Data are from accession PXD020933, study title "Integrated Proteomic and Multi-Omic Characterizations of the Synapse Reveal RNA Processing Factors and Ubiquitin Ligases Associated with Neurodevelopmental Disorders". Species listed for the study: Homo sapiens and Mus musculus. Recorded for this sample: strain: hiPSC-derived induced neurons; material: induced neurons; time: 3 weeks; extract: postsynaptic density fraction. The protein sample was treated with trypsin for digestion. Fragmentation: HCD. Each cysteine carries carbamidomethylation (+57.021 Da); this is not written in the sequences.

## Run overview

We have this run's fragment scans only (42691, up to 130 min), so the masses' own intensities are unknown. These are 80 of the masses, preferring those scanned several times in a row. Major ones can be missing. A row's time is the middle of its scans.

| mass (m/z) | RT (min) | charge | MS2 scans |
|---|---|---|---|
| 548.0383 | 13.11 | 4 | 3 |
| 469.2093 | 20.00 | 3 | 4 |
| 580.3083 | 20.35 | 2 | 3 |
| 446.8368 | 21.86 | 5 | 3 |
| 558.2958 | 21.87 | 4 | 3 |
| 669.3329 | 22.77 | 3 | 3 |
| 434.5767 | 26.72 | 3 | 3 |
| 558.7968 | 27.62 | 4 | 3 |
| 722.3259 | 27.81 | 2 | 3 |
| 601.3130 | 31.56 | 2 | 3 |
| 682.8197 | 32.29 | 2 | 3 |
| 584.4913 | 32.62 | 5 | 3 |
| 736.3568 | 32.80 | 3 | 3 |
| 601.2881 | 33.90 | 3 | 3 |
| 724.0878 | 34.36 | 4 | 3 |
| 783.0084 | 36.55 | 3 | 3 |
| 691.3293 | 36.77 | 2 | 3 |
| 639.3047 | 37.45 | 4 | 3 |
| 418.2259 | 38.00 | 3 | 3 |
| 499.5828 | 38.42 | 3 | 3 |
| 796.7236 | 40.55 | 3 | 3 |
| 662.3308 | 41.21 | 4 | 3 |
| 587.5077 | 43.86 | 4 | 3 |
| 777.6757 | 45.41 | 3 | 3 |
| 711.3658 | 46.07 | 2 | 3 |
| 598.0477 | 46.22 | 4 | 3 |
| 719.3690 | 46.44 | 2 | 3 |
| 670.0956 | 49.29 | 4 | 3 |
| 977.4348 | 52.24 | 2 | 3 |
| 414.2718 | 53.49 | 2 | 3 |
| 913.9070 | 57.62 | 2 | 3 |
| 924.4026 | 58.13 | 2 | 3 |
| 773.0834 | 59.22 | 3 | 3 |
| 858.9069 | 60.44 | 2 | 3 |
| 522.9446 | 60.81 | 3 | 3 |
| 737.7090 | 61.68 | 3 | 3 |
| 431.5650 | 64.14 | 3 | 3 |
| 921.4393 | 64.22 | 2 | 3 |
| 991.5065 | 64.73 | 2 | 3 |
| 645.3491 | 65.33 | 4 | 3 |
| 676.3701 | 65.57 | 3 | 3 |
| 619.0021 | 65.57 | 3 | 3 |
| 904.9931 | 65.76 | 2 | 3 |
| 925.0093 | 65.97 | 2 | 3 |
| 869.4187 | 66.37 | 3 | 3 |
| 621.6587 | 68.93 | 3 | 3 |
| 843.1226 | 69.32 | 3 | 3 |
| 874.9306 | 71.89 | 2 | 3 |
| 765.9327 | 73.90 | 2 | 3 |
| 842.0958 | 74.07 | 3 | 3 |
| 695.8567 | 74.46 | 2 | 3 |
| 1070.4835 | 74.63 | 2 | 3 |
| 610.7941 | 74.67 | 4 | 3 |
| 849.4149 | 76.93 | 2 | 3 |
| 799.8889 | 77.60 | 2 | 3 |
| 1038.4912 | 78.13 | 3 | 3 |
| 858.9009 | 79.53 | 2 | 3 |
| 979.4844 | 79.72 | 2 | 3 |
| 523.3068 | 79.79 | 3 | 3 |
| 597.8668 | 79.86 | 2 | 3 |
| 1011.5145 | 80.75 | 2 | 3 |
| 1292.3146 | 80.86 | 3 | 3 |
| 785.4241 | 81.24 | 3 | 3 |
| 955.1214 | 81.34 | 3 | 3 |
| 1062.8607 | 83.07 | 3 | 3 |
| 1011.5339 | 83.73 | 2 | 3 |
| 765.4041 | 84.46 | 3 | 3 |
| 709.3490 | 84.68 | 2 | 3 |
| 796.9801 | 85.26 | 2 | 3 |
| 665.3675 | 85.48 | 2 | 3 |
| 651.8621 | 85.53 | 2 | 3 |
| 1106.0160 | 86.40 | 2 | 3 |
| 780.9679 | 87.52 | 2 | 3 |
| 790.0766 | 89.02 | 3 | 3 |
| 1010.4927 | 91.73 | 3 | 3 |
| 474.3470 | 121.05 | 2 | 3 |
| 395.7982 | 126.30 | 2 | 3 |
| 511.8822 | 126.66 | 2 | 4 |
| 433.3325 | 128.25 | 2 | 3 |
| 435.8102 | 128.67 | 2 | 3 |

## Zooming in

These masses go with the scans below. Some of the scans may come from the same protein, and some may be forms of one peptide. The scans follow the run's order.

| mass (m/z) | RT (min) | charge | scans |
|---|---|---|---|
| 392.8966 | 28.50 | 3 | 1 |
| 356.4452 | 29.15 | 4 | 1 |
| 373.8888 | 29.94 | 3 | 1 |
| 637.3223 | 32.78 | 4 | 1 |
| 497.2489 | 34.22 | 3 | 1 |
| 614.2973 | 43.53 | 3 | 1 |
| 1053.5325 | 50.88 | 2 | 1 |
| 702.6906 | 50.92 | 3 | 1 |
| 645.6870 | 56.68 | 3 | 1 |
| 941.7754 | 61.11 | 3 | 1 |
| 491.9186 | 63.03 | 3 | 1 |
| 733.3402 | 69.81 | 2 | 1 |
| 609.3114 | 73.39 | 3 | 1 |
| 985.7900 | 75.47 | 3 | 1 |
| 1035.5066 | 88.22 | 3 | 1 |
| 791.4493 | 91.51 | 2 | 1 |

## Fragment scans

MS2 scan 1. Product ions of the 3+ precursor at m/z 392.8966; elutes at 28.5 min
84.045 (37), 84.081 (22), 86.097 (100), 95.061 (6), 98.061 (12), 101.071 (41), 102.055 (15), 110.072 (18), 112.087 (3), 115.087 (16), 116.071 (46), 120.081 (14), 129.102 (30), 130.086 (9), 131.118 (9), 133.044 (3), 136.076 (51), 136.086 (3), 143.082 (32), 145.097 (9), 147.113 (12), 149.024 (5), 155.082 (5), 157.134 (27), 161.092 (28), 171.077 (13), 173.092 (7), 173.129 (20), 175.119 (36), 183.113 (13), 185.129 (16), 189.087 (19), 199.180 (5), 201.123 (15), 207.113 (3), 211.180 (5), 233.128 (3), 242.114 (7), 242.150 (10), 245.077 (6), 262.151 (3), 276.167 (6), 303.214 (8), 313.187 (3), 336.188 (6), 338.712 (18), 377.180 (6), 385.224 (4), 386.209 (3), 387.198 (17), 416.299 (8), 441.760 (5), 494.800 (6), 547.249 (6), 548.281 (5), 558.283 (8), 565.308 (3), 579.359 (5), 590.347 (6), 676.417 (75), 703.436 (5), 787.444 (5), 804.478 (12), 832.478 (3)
Candidates, best first:
1. STALQPYIKR (almost certain)
Marked peaks: [(175.119, "y1"), (303.214, "y2"), (416.299, "y3"), (579.359, "y4"), (676.417, "y5"), (338.712, "y5++"), (804.478, "y6"), (494.800, "y8++"), (189.087, "b2"), (787.444, "y6-NH3"), (171.077, "b2-H2O"), (242.114, "b3-H2O"), (161.092, "a2"), (145.097, "internal TA-CO"), (155.082, "internal TA-H2O"), (157.134, "internal AL-CO"), (173.092, "internal TA"), (185.129, "internal AL"), (242.150, "internal LQ"), (313.187, "internal ALQ"), (84.045, "imm(Q-NH3)"), (84.081, "imm(K-NH3)"), (86.097, "imm(L/I)"), (101.071, "imm(Q)"), (112.087, "imm(R-NH3)"), (136.076, "imm(Y)")]

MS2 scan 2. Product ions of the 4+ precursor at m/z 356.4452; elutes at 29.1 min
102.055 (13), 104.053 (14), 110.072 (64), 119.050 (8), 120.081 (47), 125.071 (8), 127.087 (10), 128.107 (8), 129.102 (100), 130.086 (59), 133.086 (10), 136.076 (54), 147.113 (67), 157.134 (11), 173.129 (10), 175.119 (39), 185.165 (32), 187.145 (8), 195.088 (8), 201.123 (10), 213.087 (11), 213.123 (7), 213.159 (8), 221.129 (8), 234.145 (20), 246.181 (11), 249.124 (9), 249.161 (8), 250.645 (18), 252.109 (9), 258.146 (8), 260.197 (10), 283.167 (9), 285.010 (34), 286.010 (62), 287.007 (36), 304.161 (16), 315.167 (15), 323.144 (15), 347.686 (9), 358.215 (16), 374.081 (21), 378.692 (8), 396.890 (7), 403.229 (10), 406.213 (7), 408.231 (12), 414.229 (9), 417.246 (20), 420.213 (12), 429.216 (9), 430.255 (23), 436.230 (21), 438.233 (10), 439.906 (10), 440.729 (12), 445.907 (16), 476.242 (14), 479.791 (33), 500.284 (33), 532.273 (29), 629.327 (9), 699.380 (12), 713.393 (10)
Candidates, best first:
1. YIRDAHTFALSK at M+1 (about even)
Marked peaks: [(147.113, "y1"), (234.145, "y2"), (283.167, "y5++"), (378.692, "b6++"), (429.216, "b7++"), (129.102, "y1-H2O"), (130.086, "y1-NH3"), (201.123, "y4-NH3++"), (420.213, "b7-H2O++"), (629.327, "b11-H2O++"), (249.161, "a2"), (110.072, "imm(H)"), (120.081, "imm(F)"), (136.076, "imm(Y)")]

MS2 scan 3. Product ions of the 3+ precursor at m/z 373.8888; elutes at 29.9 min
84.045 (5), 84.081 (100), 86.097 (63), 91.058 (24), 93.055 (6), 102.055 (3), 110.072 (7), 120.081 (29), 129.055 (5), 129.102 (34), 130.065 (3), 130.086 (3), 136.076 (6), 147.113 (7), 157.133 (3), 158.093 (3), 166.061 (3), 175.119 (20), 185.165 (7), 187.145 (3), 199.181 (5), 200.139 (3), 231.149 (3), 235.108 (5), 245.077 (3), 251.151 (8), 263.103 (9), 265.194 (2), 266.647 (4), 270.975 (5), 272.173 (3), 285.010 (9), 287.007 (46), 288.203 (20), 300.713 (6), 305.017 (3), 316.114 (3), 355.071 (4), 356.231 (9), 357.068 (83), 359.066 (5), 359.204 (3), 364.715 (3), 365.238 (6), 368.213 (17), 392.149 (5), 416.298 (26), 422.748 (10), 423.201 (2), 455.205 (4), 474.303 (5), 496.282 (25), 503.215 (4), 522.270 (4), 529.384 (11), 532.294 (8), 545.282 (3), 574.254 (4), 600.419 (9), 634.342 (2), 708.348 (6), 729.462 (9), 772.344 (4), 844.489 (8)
Candidates, best first:
1. KFDEALKLR (almost certain)
Marked peaks: [(175.119, "y1"), (288.203, "y2"), (416.298, "y3"), (529.384, "y4"), (265.194, "y4++"), (600.419, "y5"), (300.713, "y5++"), (729.462, "y6"), (365.238, "y6++"), (844.489, "y7"), (422.748, "y7++"), (496.282, "y8++"), (158.093, "y1-NH3"), (200.139, "y3-NH3++"), (356.231, "y6-H2O++"), (503.215, "b4-NH3"), (574.254, "b5-NH3"), (368.213, "precursor-NH3+++"), (316.114, "internal DEA"), (84.045, "imm(E-H2O)"), (84.081, "imm(K-NH3)"), (86.097, "imm(L/I)"), (102.055, "imm(E)"), (120.081, "imm(F)")]

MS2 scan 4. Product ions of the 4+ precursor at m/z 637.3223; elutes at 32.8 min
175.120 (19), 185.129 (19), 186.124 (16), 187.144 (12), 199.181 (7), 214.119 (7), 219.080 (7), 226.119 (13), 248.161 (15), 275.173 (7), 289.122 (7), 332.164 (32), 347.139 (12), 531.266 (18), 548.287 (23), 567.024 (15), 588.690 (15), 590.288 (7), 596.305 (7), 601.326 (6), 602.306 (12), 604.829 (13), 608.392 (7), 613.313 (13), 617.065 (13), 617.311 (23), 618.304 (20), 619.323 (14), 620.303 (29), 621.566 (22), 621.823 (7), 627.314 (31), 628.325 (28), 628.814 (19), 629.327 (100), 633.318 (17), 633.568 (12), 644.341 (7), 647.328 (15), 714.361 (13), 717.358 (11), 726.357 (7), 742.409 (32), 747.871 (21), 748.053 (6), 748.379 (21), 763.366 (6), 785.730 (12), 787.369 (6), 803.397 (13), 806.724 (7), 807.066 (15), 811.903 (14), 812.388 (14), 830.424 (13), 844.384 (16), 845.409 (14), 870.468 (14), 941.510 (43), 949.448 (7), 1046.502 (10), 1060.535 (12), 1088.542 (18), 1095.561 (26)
Candidates, best first:
1. KNVLGHM[Oxidation]QQGGSPTPFDRNFATK (highly likely)
Marked peaks: [(248.161, "y2"), (1095.561, "y9"), (548.287, "y9++"), (647.328, "y11++"), (747.871, "y14++"), (811.903, "y15++"), (949.448, "y17++"), (1046.502, "y19++"), (806.724, "y22+++"), (627.314, "b12++"), (726.357, "b14++"), (590.288, "y10-NH3++"), (803.397, "y15-NH3++"), (226.119, "b2-NH3"), (618.304, "b12-H2O++"), (717.358, "b14-H2O++"), (714.361, "internal PTPFDR"), (748.379, "y14++ 13C"), (807.066, "y22+++ 13C")]

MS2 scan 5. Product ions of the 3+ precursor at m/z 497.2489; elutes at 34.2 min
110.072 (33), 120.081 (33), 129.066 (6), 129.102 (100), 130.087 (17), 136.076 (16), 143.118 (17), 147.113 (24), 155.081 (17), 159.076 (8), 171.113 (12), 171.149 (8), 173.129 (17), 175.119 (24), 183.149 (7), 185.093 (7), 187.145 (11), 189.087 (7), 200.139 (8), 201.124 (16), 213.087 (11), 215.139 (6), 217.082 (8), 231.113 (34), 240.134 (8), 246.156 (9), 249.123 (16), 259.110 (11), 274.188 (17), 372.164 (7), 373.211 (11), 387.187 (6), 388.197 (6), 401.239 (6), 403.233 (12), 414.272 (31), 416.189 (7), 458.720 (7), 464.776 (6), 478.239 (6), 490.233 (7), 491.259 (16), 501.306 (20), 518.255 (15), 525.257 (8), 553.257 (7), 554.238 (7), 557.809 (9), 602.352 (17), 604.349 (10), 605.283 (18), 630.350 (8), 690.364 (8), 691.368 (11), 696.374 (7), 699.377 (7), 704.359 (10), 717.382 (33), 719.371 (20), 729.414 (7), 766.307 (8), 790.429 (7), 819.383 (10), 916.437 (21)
Candidates, best first: unidentified

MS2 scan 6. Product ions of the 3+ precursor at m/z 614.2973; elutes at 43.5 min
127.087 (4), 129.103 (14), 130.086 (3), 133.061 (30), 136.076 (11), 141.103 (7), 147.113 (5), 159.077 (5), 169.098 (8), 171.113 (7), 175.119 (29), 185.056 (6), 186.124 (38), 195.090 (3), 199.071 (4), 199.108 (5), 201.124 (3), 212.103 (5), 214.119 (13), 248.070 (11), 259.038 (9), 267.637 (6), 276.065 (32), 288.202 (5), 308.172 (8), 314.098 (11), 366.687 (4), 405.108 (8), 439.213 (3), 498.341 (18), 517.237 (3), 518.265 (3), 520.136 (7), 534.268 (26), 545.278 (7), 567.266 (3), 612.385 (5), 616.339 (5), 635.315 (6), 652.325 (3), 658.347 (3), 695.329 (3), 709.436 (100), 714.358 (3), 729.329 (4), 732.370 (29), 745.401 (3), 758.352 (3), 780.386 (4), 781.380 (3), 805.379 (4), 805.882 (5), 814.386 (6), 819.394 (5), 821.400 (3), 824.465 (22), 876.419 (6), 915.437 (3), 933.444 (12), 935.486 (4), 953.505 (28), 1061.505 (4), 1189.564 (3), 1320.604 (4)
Candidates, best first:
1. NVLGHMQQGGSPTPFDR (almost certain)
Marked peaks: [(175.119, "y1"), (534.268, "y4"), (267.637, "y4++"), (635.315, "y5"), (732.370, "y6"), (366.687, "y6++"), (819.394, "y7"), (876.419, "y8"), (933.444, "y9"), (1061.505, "y10"), (1189.564, "y11"), (1320.604, "y12"), (729.329, "y13++"), (814.386, "y15++"), (214.119, "b2"), (652.325, "b6"), (780.386, "b7"), (517.237, "y4-NH3"), (714.358, "y6-H2O"), (915.437, "y9-H2O"), (805.379, "y15-H2O++"), (805.882, "y15-NH3++"), (186.124, "a2"), (308.172, "internal LGH"), (439.213, "internal LGHM")]
Another precursor seems to contribute: DCEDPNPLIR (2+, m/z 614.79): b2 276.065, y2 288.202, b3 405.108, y4 498.341, b4 520.136, y5 612.385, y6 709.436, y7 824.465, y8 953.505

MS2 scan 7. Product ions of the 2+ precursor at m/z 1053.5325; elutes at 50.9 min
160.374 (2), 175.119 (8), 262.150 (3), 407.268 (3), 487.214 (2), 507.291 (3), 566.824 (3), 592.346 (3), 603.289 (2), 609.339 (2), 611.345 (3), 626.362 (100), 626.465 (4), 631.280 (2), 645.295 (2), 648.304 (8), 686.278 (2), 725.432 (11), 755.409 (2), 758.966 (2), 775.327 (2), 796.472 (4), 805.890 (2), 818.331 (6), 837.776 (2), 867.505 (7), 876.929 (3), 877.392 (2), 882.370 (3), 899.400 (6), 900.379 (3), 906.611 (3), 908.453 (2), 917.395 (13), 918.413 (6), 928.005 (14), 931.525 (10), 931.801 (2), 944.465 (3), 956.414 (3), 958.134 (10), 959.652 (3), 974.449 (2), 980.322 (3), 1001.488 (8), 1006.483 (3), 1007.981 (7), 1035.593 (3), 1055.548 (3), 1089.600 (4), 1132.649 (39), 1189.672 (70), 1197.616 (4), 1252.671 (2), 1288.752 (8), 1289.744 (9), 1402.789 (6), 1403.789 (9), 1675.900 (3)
Candidates, best first:
1. AASGGSGSENVGPPAAAVPGPLSR (almost certain)
Marked peaks: [(175.119, "y1"), (262.150, "y2"), (626.362, "y6"), (725.432, "y7"), (796.472, "y8"), (867.505, "y9"), (1035.593, "y11"), (1132.649, "y12"), (566.824, "y12++"), (1189.672, "y13"), (1288.752, "y14"), (1402.789, "y15"), (1675.900, "y18"), (818.331, "b10"), (917.395, "b11"), (609.339, "y6-NH3"), (686.278, "b9-H2O"), (899.400, "b11-H2O"), (900.379, "b11-NH3"), (956.414, "b12-H2O"), (507.291, "internal PPAAAV"), (1403.789, "y15 13C")]

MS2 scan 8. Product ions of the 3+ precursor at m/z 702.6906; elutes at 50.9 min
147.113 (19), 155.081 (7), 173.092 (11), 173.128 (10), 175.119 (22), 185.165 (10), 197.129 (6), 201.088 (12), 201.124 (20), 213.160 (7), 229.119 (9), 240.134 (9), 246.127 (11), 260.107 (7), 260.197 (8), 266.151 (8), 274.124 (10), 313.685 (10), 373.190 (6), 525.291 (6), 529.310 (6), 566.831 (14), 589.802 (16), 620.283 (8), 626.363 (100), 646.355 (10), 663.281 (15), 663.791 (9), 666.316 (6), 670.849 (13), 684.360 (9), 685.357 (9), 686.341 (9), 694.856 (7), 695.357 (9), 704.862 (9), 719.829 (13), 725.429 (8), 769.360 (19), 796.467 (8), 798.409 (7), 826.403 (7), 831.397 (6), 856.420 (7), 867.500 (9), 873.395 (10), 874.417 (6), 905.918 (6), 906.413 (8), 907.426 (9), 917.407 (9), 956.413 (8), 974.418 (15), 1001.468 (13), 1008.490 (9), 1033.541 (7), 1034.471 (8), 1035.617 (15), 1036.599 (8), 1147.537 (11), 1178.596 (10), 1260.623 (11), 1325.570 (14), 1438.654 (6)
The same neutral mass as scan 7, in a different charge state and at about the same time. Recurring here: that scan's b11, y1, y6, y7, y8, y9 and y12++.
Candidates, best first:
1. AASGGSGSENVGPPAAAVPGPLSR (highly likely)
Marked peaks: [(175.119, "y1"), (529.310, "y5"), (626.363, "y6"), (313.685, "y6++"), (725.429, "y7"), (796.467, "y8"), (867.500, "y9"), (566.831, "y12++"), (917.407, "b11"), (974.418, "b12"), (956.413, "b12-H2O"), (240.134, "internal PAA"), (266.151, "internal PPA")]

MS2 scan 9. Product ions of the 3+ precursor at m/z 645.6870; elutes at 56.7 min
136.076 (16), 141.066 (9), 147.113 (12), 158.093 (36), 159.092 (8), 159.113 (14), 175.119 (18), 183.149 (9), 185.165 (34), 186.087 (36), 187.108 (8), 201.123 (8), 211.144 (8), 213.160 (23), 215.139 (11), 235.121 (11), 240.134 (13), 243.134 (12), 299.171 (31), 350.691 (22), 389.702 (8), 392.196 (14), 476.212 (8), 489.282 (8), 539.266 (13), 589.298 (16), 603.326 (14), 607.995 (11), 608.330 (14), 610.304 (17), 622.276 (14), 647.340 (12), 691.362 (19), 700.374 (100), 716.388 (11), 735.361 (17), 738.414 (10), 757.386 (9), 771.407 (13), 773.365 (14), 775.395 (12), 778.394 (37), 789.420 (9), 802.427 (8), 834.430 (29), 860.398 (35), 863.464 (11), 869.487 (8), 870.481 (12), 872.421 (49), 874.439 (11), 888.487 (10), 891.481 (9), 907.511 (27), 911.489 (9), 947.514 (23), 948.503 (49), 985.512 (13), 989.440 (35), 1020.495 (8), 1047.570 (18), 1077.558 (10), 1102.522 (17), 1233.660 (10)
Candidates, best first:
1. IPTYNISVVGLSGTEKEK (almost certain)
Marked peaks: [(147.113, "y1"), (691.362, "y6"), (778.394, "y7"), (389.702, "y7++"), (891.481, "y8"), (948.503, "y9"), (1047.570, "y10"), (1233.660, "y12"), (911.489, "y17++"), (607.995, "y17+++"), (211.144, "b2"), (589.298, "b5"), (789.420, "b7"), (888.487, "b8"), (874.439, "y8-NH3"), (608.330, "y12-H2O++"), (771.407, "b7-H2O"), (870.481, "b8-H2O"), (183.149, "a2"), (476.212, "internal PTYN"), (136.076, "imm(Y)")]
Another precursor seems to contribute: NALESYAFNMK (2+, m/z 644.31): b2 186.087, b3 299.171, y3 392.196, y4 539.266, y5 610.304, y6 773.365, y7 860.398, y8 989.440, y9 1102.522

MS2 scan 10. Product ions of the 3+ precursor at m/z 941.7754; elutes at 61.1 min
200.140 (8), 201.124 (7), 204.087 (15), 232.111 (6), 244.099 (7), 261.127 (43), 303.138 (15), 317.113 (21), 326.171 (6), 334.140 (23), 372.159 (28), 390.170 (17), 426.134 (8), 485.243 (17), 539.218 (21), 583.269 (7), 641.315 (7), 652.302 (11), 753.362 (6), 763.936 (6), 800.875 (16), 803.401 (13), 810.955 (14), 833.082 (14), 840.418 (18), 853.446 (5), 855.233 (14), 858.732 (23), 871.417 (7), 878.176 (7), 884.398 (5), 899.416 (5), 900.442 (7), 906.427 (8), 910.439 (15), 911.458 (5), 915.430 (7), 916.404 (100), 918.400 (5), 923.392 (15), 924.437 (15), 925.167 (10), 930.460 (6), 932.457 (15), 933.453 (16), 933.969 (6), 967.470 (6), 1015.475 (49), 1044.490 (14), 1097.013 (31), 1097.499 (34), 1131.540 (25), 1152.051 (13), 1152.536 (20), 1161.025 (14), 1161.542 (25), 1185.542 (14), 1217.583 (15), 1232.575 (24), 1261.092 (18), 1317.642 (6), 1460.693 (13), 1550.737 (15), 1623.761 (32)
Candidates, best first:
1. [Acetyl]-M[Oxidation]LSLQYPDVYRDETAVQDYHGHK (highly likely)
Marked peaks: [(641.315, "y5"), (884.398, "y7"), (1015.475, "y17++"), (1097.013, "y18++"), (1161.025, "y19++"), (1217.583, "y20++"), (1261.092, "y21++"), (1317.642, "y22++"), (303.138, "b2"), (390.170, "b3"), (900.442, "y15-H2O++"), (1152.536, "y19-NH3++"), (326.171, "b3-CH4SO"), (372.159, "b3-H2O"), (485.243, "b4-H2O")]

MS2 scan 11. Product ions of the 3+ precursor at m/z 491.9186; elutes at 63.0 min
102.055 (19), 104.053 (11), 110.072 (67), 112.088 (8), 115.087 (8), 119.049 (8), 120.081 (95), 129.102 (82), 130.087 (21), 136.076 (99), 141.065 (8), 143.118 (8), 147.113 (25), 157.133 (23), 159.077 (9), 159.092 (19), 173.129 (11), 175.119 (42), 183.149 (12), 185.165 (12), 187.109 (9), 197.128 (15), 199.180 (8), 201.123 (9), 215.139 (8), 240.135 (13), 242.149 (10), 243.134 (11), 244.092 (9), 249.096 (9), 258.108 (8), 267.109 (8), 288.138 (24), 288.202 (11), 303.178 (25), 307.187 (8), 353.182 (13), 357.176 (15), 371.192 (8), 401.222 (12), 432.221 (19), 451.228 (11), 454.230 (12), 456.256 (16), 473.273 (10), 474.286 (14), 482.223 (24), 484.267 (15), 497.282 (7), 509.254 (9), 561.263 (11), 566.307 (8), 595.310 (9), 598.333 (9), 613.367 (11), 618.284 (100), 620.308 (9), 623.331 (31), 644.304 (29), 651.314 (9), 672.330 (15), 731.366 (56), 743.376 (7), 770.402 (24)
Candidates, best first:
1. MGVIQDVLGEEQR (almost certain)
Marked peaks: [(175.119, "y1"), (303.178, "y2"), (432.221, "y3"), (561.263, "y4"), (618.284, "y5"), (731.366, "y6"), (288.138, "b3"), (401.222, "b4"), (644.304, "b6"), (743.376, "b7"), (357.176, "internal IQD"), (102.055, "imm(E)"), (104.053, "imm(M)"), (112.088, "imm(R-NH3)")]

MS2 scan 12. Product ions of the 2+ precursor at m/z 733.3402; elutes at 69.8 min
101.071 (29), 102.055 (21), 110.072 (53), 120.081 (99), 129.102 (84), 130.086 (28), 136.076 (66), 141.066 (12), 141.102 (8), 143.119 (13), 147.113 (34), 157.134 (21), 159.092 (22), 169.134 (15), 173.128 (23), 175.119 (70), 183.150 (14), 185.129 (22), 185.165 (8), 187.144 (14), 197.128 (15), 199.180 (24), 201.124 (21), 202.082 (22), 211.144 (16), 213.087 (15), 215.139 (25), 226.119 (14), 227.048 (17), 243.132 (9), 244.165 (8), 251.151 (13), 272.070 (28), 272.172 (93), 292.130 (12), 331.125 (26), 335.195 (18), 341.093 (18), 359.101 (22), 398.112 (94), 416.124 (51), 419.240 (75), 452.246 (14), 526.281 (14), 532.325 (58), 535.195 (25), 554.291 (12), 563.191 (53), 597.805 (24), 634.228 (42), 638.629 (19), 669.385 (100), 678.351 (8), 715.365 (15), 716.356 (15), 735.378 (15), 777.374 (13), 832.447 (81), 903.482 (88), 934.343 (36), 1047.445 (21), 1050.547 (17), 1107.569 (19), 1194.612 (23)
Candidates, best first:
1. CQ[Ammonia-loss]SGFAYHLFPR (highly likely)
Marked peaks: [(175.119, "y1"), (272.172, "y2"), (419.240, "y3"), (532.325, "y4"), (669.385, "y5"), (832.447, "y6"), (903.482, "y7"), (452.246, "y7++"), (1050.547, "y8"), (1107.569, "y9"), (554.291, "y9++"), (1194.612, "y10"), (597.805, "y10++"), (272.070, "b2"), (359.101, "b3"), (416.124, "b4"), (563.191, "b5"), (634.228, "b6"), (934.343, "b8"), (1047.445, "b9"), (341.093, "b3-H2O"), (398.112, "b4-H2O"), (535.195, "a5"), (251.151, "internal HL"), (292.130, "internal SGF"), (110.072, "imm(H)"), (120.081, "imm(F)"), (136.076, "imm(Y)")]

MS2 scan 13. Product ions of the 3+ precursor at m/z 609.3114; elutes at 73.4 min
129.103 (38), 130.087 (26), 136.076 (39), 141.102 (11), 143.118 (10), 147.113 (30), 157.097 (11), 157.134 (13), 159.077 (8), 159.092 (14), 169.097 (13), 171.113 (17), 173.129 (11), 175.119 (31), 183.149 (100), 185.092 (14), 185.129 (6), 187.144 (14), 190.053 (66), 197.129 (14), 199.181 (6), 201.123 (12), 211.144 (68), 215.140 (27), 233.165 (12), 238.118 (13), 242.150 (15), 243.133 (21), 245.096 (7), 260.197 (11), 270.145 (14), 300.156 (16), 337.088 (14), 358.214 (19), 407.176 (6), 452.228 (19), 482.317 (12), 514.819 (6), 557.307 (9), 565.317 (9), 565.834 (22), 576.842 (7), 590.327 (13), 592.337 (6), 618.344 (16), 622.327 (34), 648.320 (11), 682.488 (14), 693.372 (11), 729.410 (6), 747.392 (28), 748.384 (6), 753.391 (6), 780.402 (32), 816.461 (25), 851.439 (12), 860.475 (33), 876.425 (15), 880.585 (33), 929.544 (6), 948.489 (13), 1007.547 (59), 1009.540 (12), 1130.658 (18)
Candidates, best first:
1. LQCVFLDPASAGIGYGR at M+2 (almost certain)
Marked peaks: [(175.119, "y1"), (452.228, "y4"), (565.317, "y5"), (622.327, "y6"), (693.372, "y7"), (780.402, "y8"), (851.439, "y9"), (948.489, "y10"), (242.150, "b2"), (648.320, "b5"), (876.425, "b7"), (136.076, "imm(Y)")]

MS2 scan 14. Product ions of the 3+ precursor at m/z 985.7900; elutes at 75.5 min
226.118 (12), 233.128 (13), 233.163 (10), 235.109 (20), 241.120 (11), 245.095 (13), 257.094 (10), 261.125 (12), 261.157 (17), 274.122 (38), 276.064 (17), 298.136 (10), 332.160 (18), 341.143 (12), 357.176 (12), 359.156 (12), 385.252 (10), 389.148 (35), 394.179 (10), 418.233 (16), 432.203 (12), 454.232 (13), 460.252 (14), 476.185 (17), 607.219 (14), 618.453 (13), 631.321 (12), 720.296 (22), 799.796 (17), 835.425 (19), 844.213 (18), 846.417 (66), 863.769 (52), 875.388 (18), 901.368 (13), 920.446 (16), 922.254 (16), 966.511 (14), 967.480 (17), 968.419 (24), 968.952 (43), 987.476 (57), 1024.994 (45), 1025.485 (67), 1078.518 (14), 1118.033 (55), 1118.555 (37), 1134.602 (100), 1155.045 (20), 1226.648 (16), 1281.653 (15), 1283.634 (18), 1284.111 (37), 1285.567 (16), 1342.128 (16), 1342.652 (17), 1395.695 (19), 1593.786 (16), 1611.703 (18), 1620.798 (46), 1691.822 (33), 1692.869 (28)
Candidates, best first:
1. ICDPYAWLEDPDSEQTKAFVEAQNK at M+1 (highly likely)
Marked peaks: [(261.157, "y2"), (460.252, "y4"), (835.425, "y7"), (1691.822, "y15"), (846.417, "y15++"), (1024.994, "y18++"), (1118.033, "y19++"), (274.122, "b2"), (389.148, "b3"), (720.296, "b6"), (332.160, "internal PYA"), (341.143, "internal EQT-H2O"), (359.156, "internal EQT"), (631.321, "internal PYAWL")]

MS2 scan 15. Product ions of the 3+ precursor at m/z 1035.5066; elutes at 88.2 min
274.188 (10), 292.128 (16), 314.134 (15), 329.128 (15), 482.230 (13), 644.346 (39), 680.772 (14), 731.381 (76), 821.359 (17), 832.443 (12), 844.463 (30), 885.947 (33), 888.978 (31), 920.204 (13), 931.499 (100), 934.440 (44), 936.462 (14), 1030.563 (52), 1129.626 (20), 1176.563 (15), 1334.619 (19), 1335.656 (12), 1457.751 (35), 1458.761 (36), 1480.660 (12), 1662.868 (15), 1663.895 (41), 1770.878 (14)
Candidates, best first:
1. M[Oxidation]GVEAVM[Oxidation]ALLEGTPDTPACVVSLSGNQAVR (highly likely)
Marked peaks: [(274.188, "y2"), (644.346, "y6"), (731.381, "y7"), (844.463, "y8"), (931.499, "y9"), (1030.563, "y10"), (1129.626, "y11"), (1457.751, "y14"), (1770.878, "y17"), (885.947, "y17++"), (936.462, "y18++"), (821.359, "b8"), (934.440, "b9"), (1176.563, "b11"), (1334.619, "b13"), (314.134, "internal TPD"), (329.128, "internal PAC"), (1458.761, "y14 13C")]

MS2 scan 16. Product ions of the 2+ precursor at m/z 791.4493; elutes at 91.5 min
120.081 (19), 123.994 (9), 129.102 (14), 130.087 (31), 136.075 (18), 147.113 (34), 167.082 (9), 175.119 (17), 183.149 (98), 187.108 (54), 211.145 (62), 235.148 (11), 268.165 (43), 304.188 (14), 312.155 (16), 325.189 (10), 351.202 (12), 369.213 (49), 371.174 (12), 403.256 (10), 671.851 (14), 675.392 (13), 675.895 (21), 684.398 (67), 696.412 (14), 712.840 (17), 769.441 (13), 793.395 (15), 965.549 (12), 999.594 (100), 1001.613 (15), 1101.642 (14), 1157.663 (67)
Candidates, best first: no peptide assigned

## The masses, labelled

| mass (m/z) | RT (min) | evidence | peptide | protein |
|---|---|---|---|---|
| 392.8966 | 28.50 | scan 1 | STALQPYIKR | ARHGAP35 |
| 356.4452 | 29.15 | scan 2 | YIRDAHTFALSK at M+1 (only a guess) | ARHGAP35, if the peptide is right |
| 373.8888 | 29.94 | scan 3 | KFDEALKLR | PFKM |
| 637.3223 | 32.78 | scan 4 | KNVLGHM[Oxidation]QQGGSPTPFDRNFATK | PFKM |
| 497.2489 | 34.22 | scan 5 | unknown | - |
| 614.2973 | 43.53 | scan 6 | NVLGHMQQGGSPTPFDR | PFKM |
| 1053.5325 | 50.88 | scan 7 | AASGGSGSENVGPPAAAVPGPLSR | TAOK2 |
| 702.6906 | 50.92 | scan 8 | AASGGSGSENVGPPAAAVPGPLSR | TAOK2 |
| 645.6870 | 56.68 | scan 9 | IPTYNISVVGLSGTEKEK | ARHGAP35 |
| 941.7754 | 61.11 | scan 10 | [Acetyl]-M[Oxidation]LSLQYPDVYRDETAVQDYHGHK | PREP |
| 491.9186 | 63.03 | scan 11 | MGVIQDVLGEEQR | ARHGAP35 |
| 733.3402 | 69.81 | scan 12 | CQ[Ammonia-loss]SGFAYHLFPR | DHX30 |
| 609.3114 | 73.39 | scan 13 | LQCVFLDPASAGIGYGR at M+2 | ARHGAP35 |
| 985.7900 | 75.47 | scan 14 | ICDPYAWLEDPDSEQTKAFVEAQNK at M+1 | PREP |
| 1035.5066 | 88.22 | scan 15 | M[Oxidation]GVEAVM[Oxidation]ALLEGTPDTPACVVSLSGNQAVR | PFKM |
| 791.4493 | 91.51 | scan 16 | unknown | - |

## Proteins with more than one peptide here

- Scans 1, 9, 11 and 13: 4 peptides of Rho GTPase-activating protein 35 (ARHGAP35, Q9NRY4). These scans cover residues 11-28, 110-119, 517-529 and 728-744 of its 1499 residues. Scan 2 may belong here too.
- Scans 3, 4, 6 and 15: 4 peptides of ATP-dependent 6-phosphofructokinase, muscle type (PFKM, P08237). These scans cover residues 316-345, 366-374 and 656-678 of its 780 residues.
- Scans 10 and 14: 2 peptides of Prolyl endopeptidase (PREP, P48147). These scans cover residues 1-48 of its 710 residues.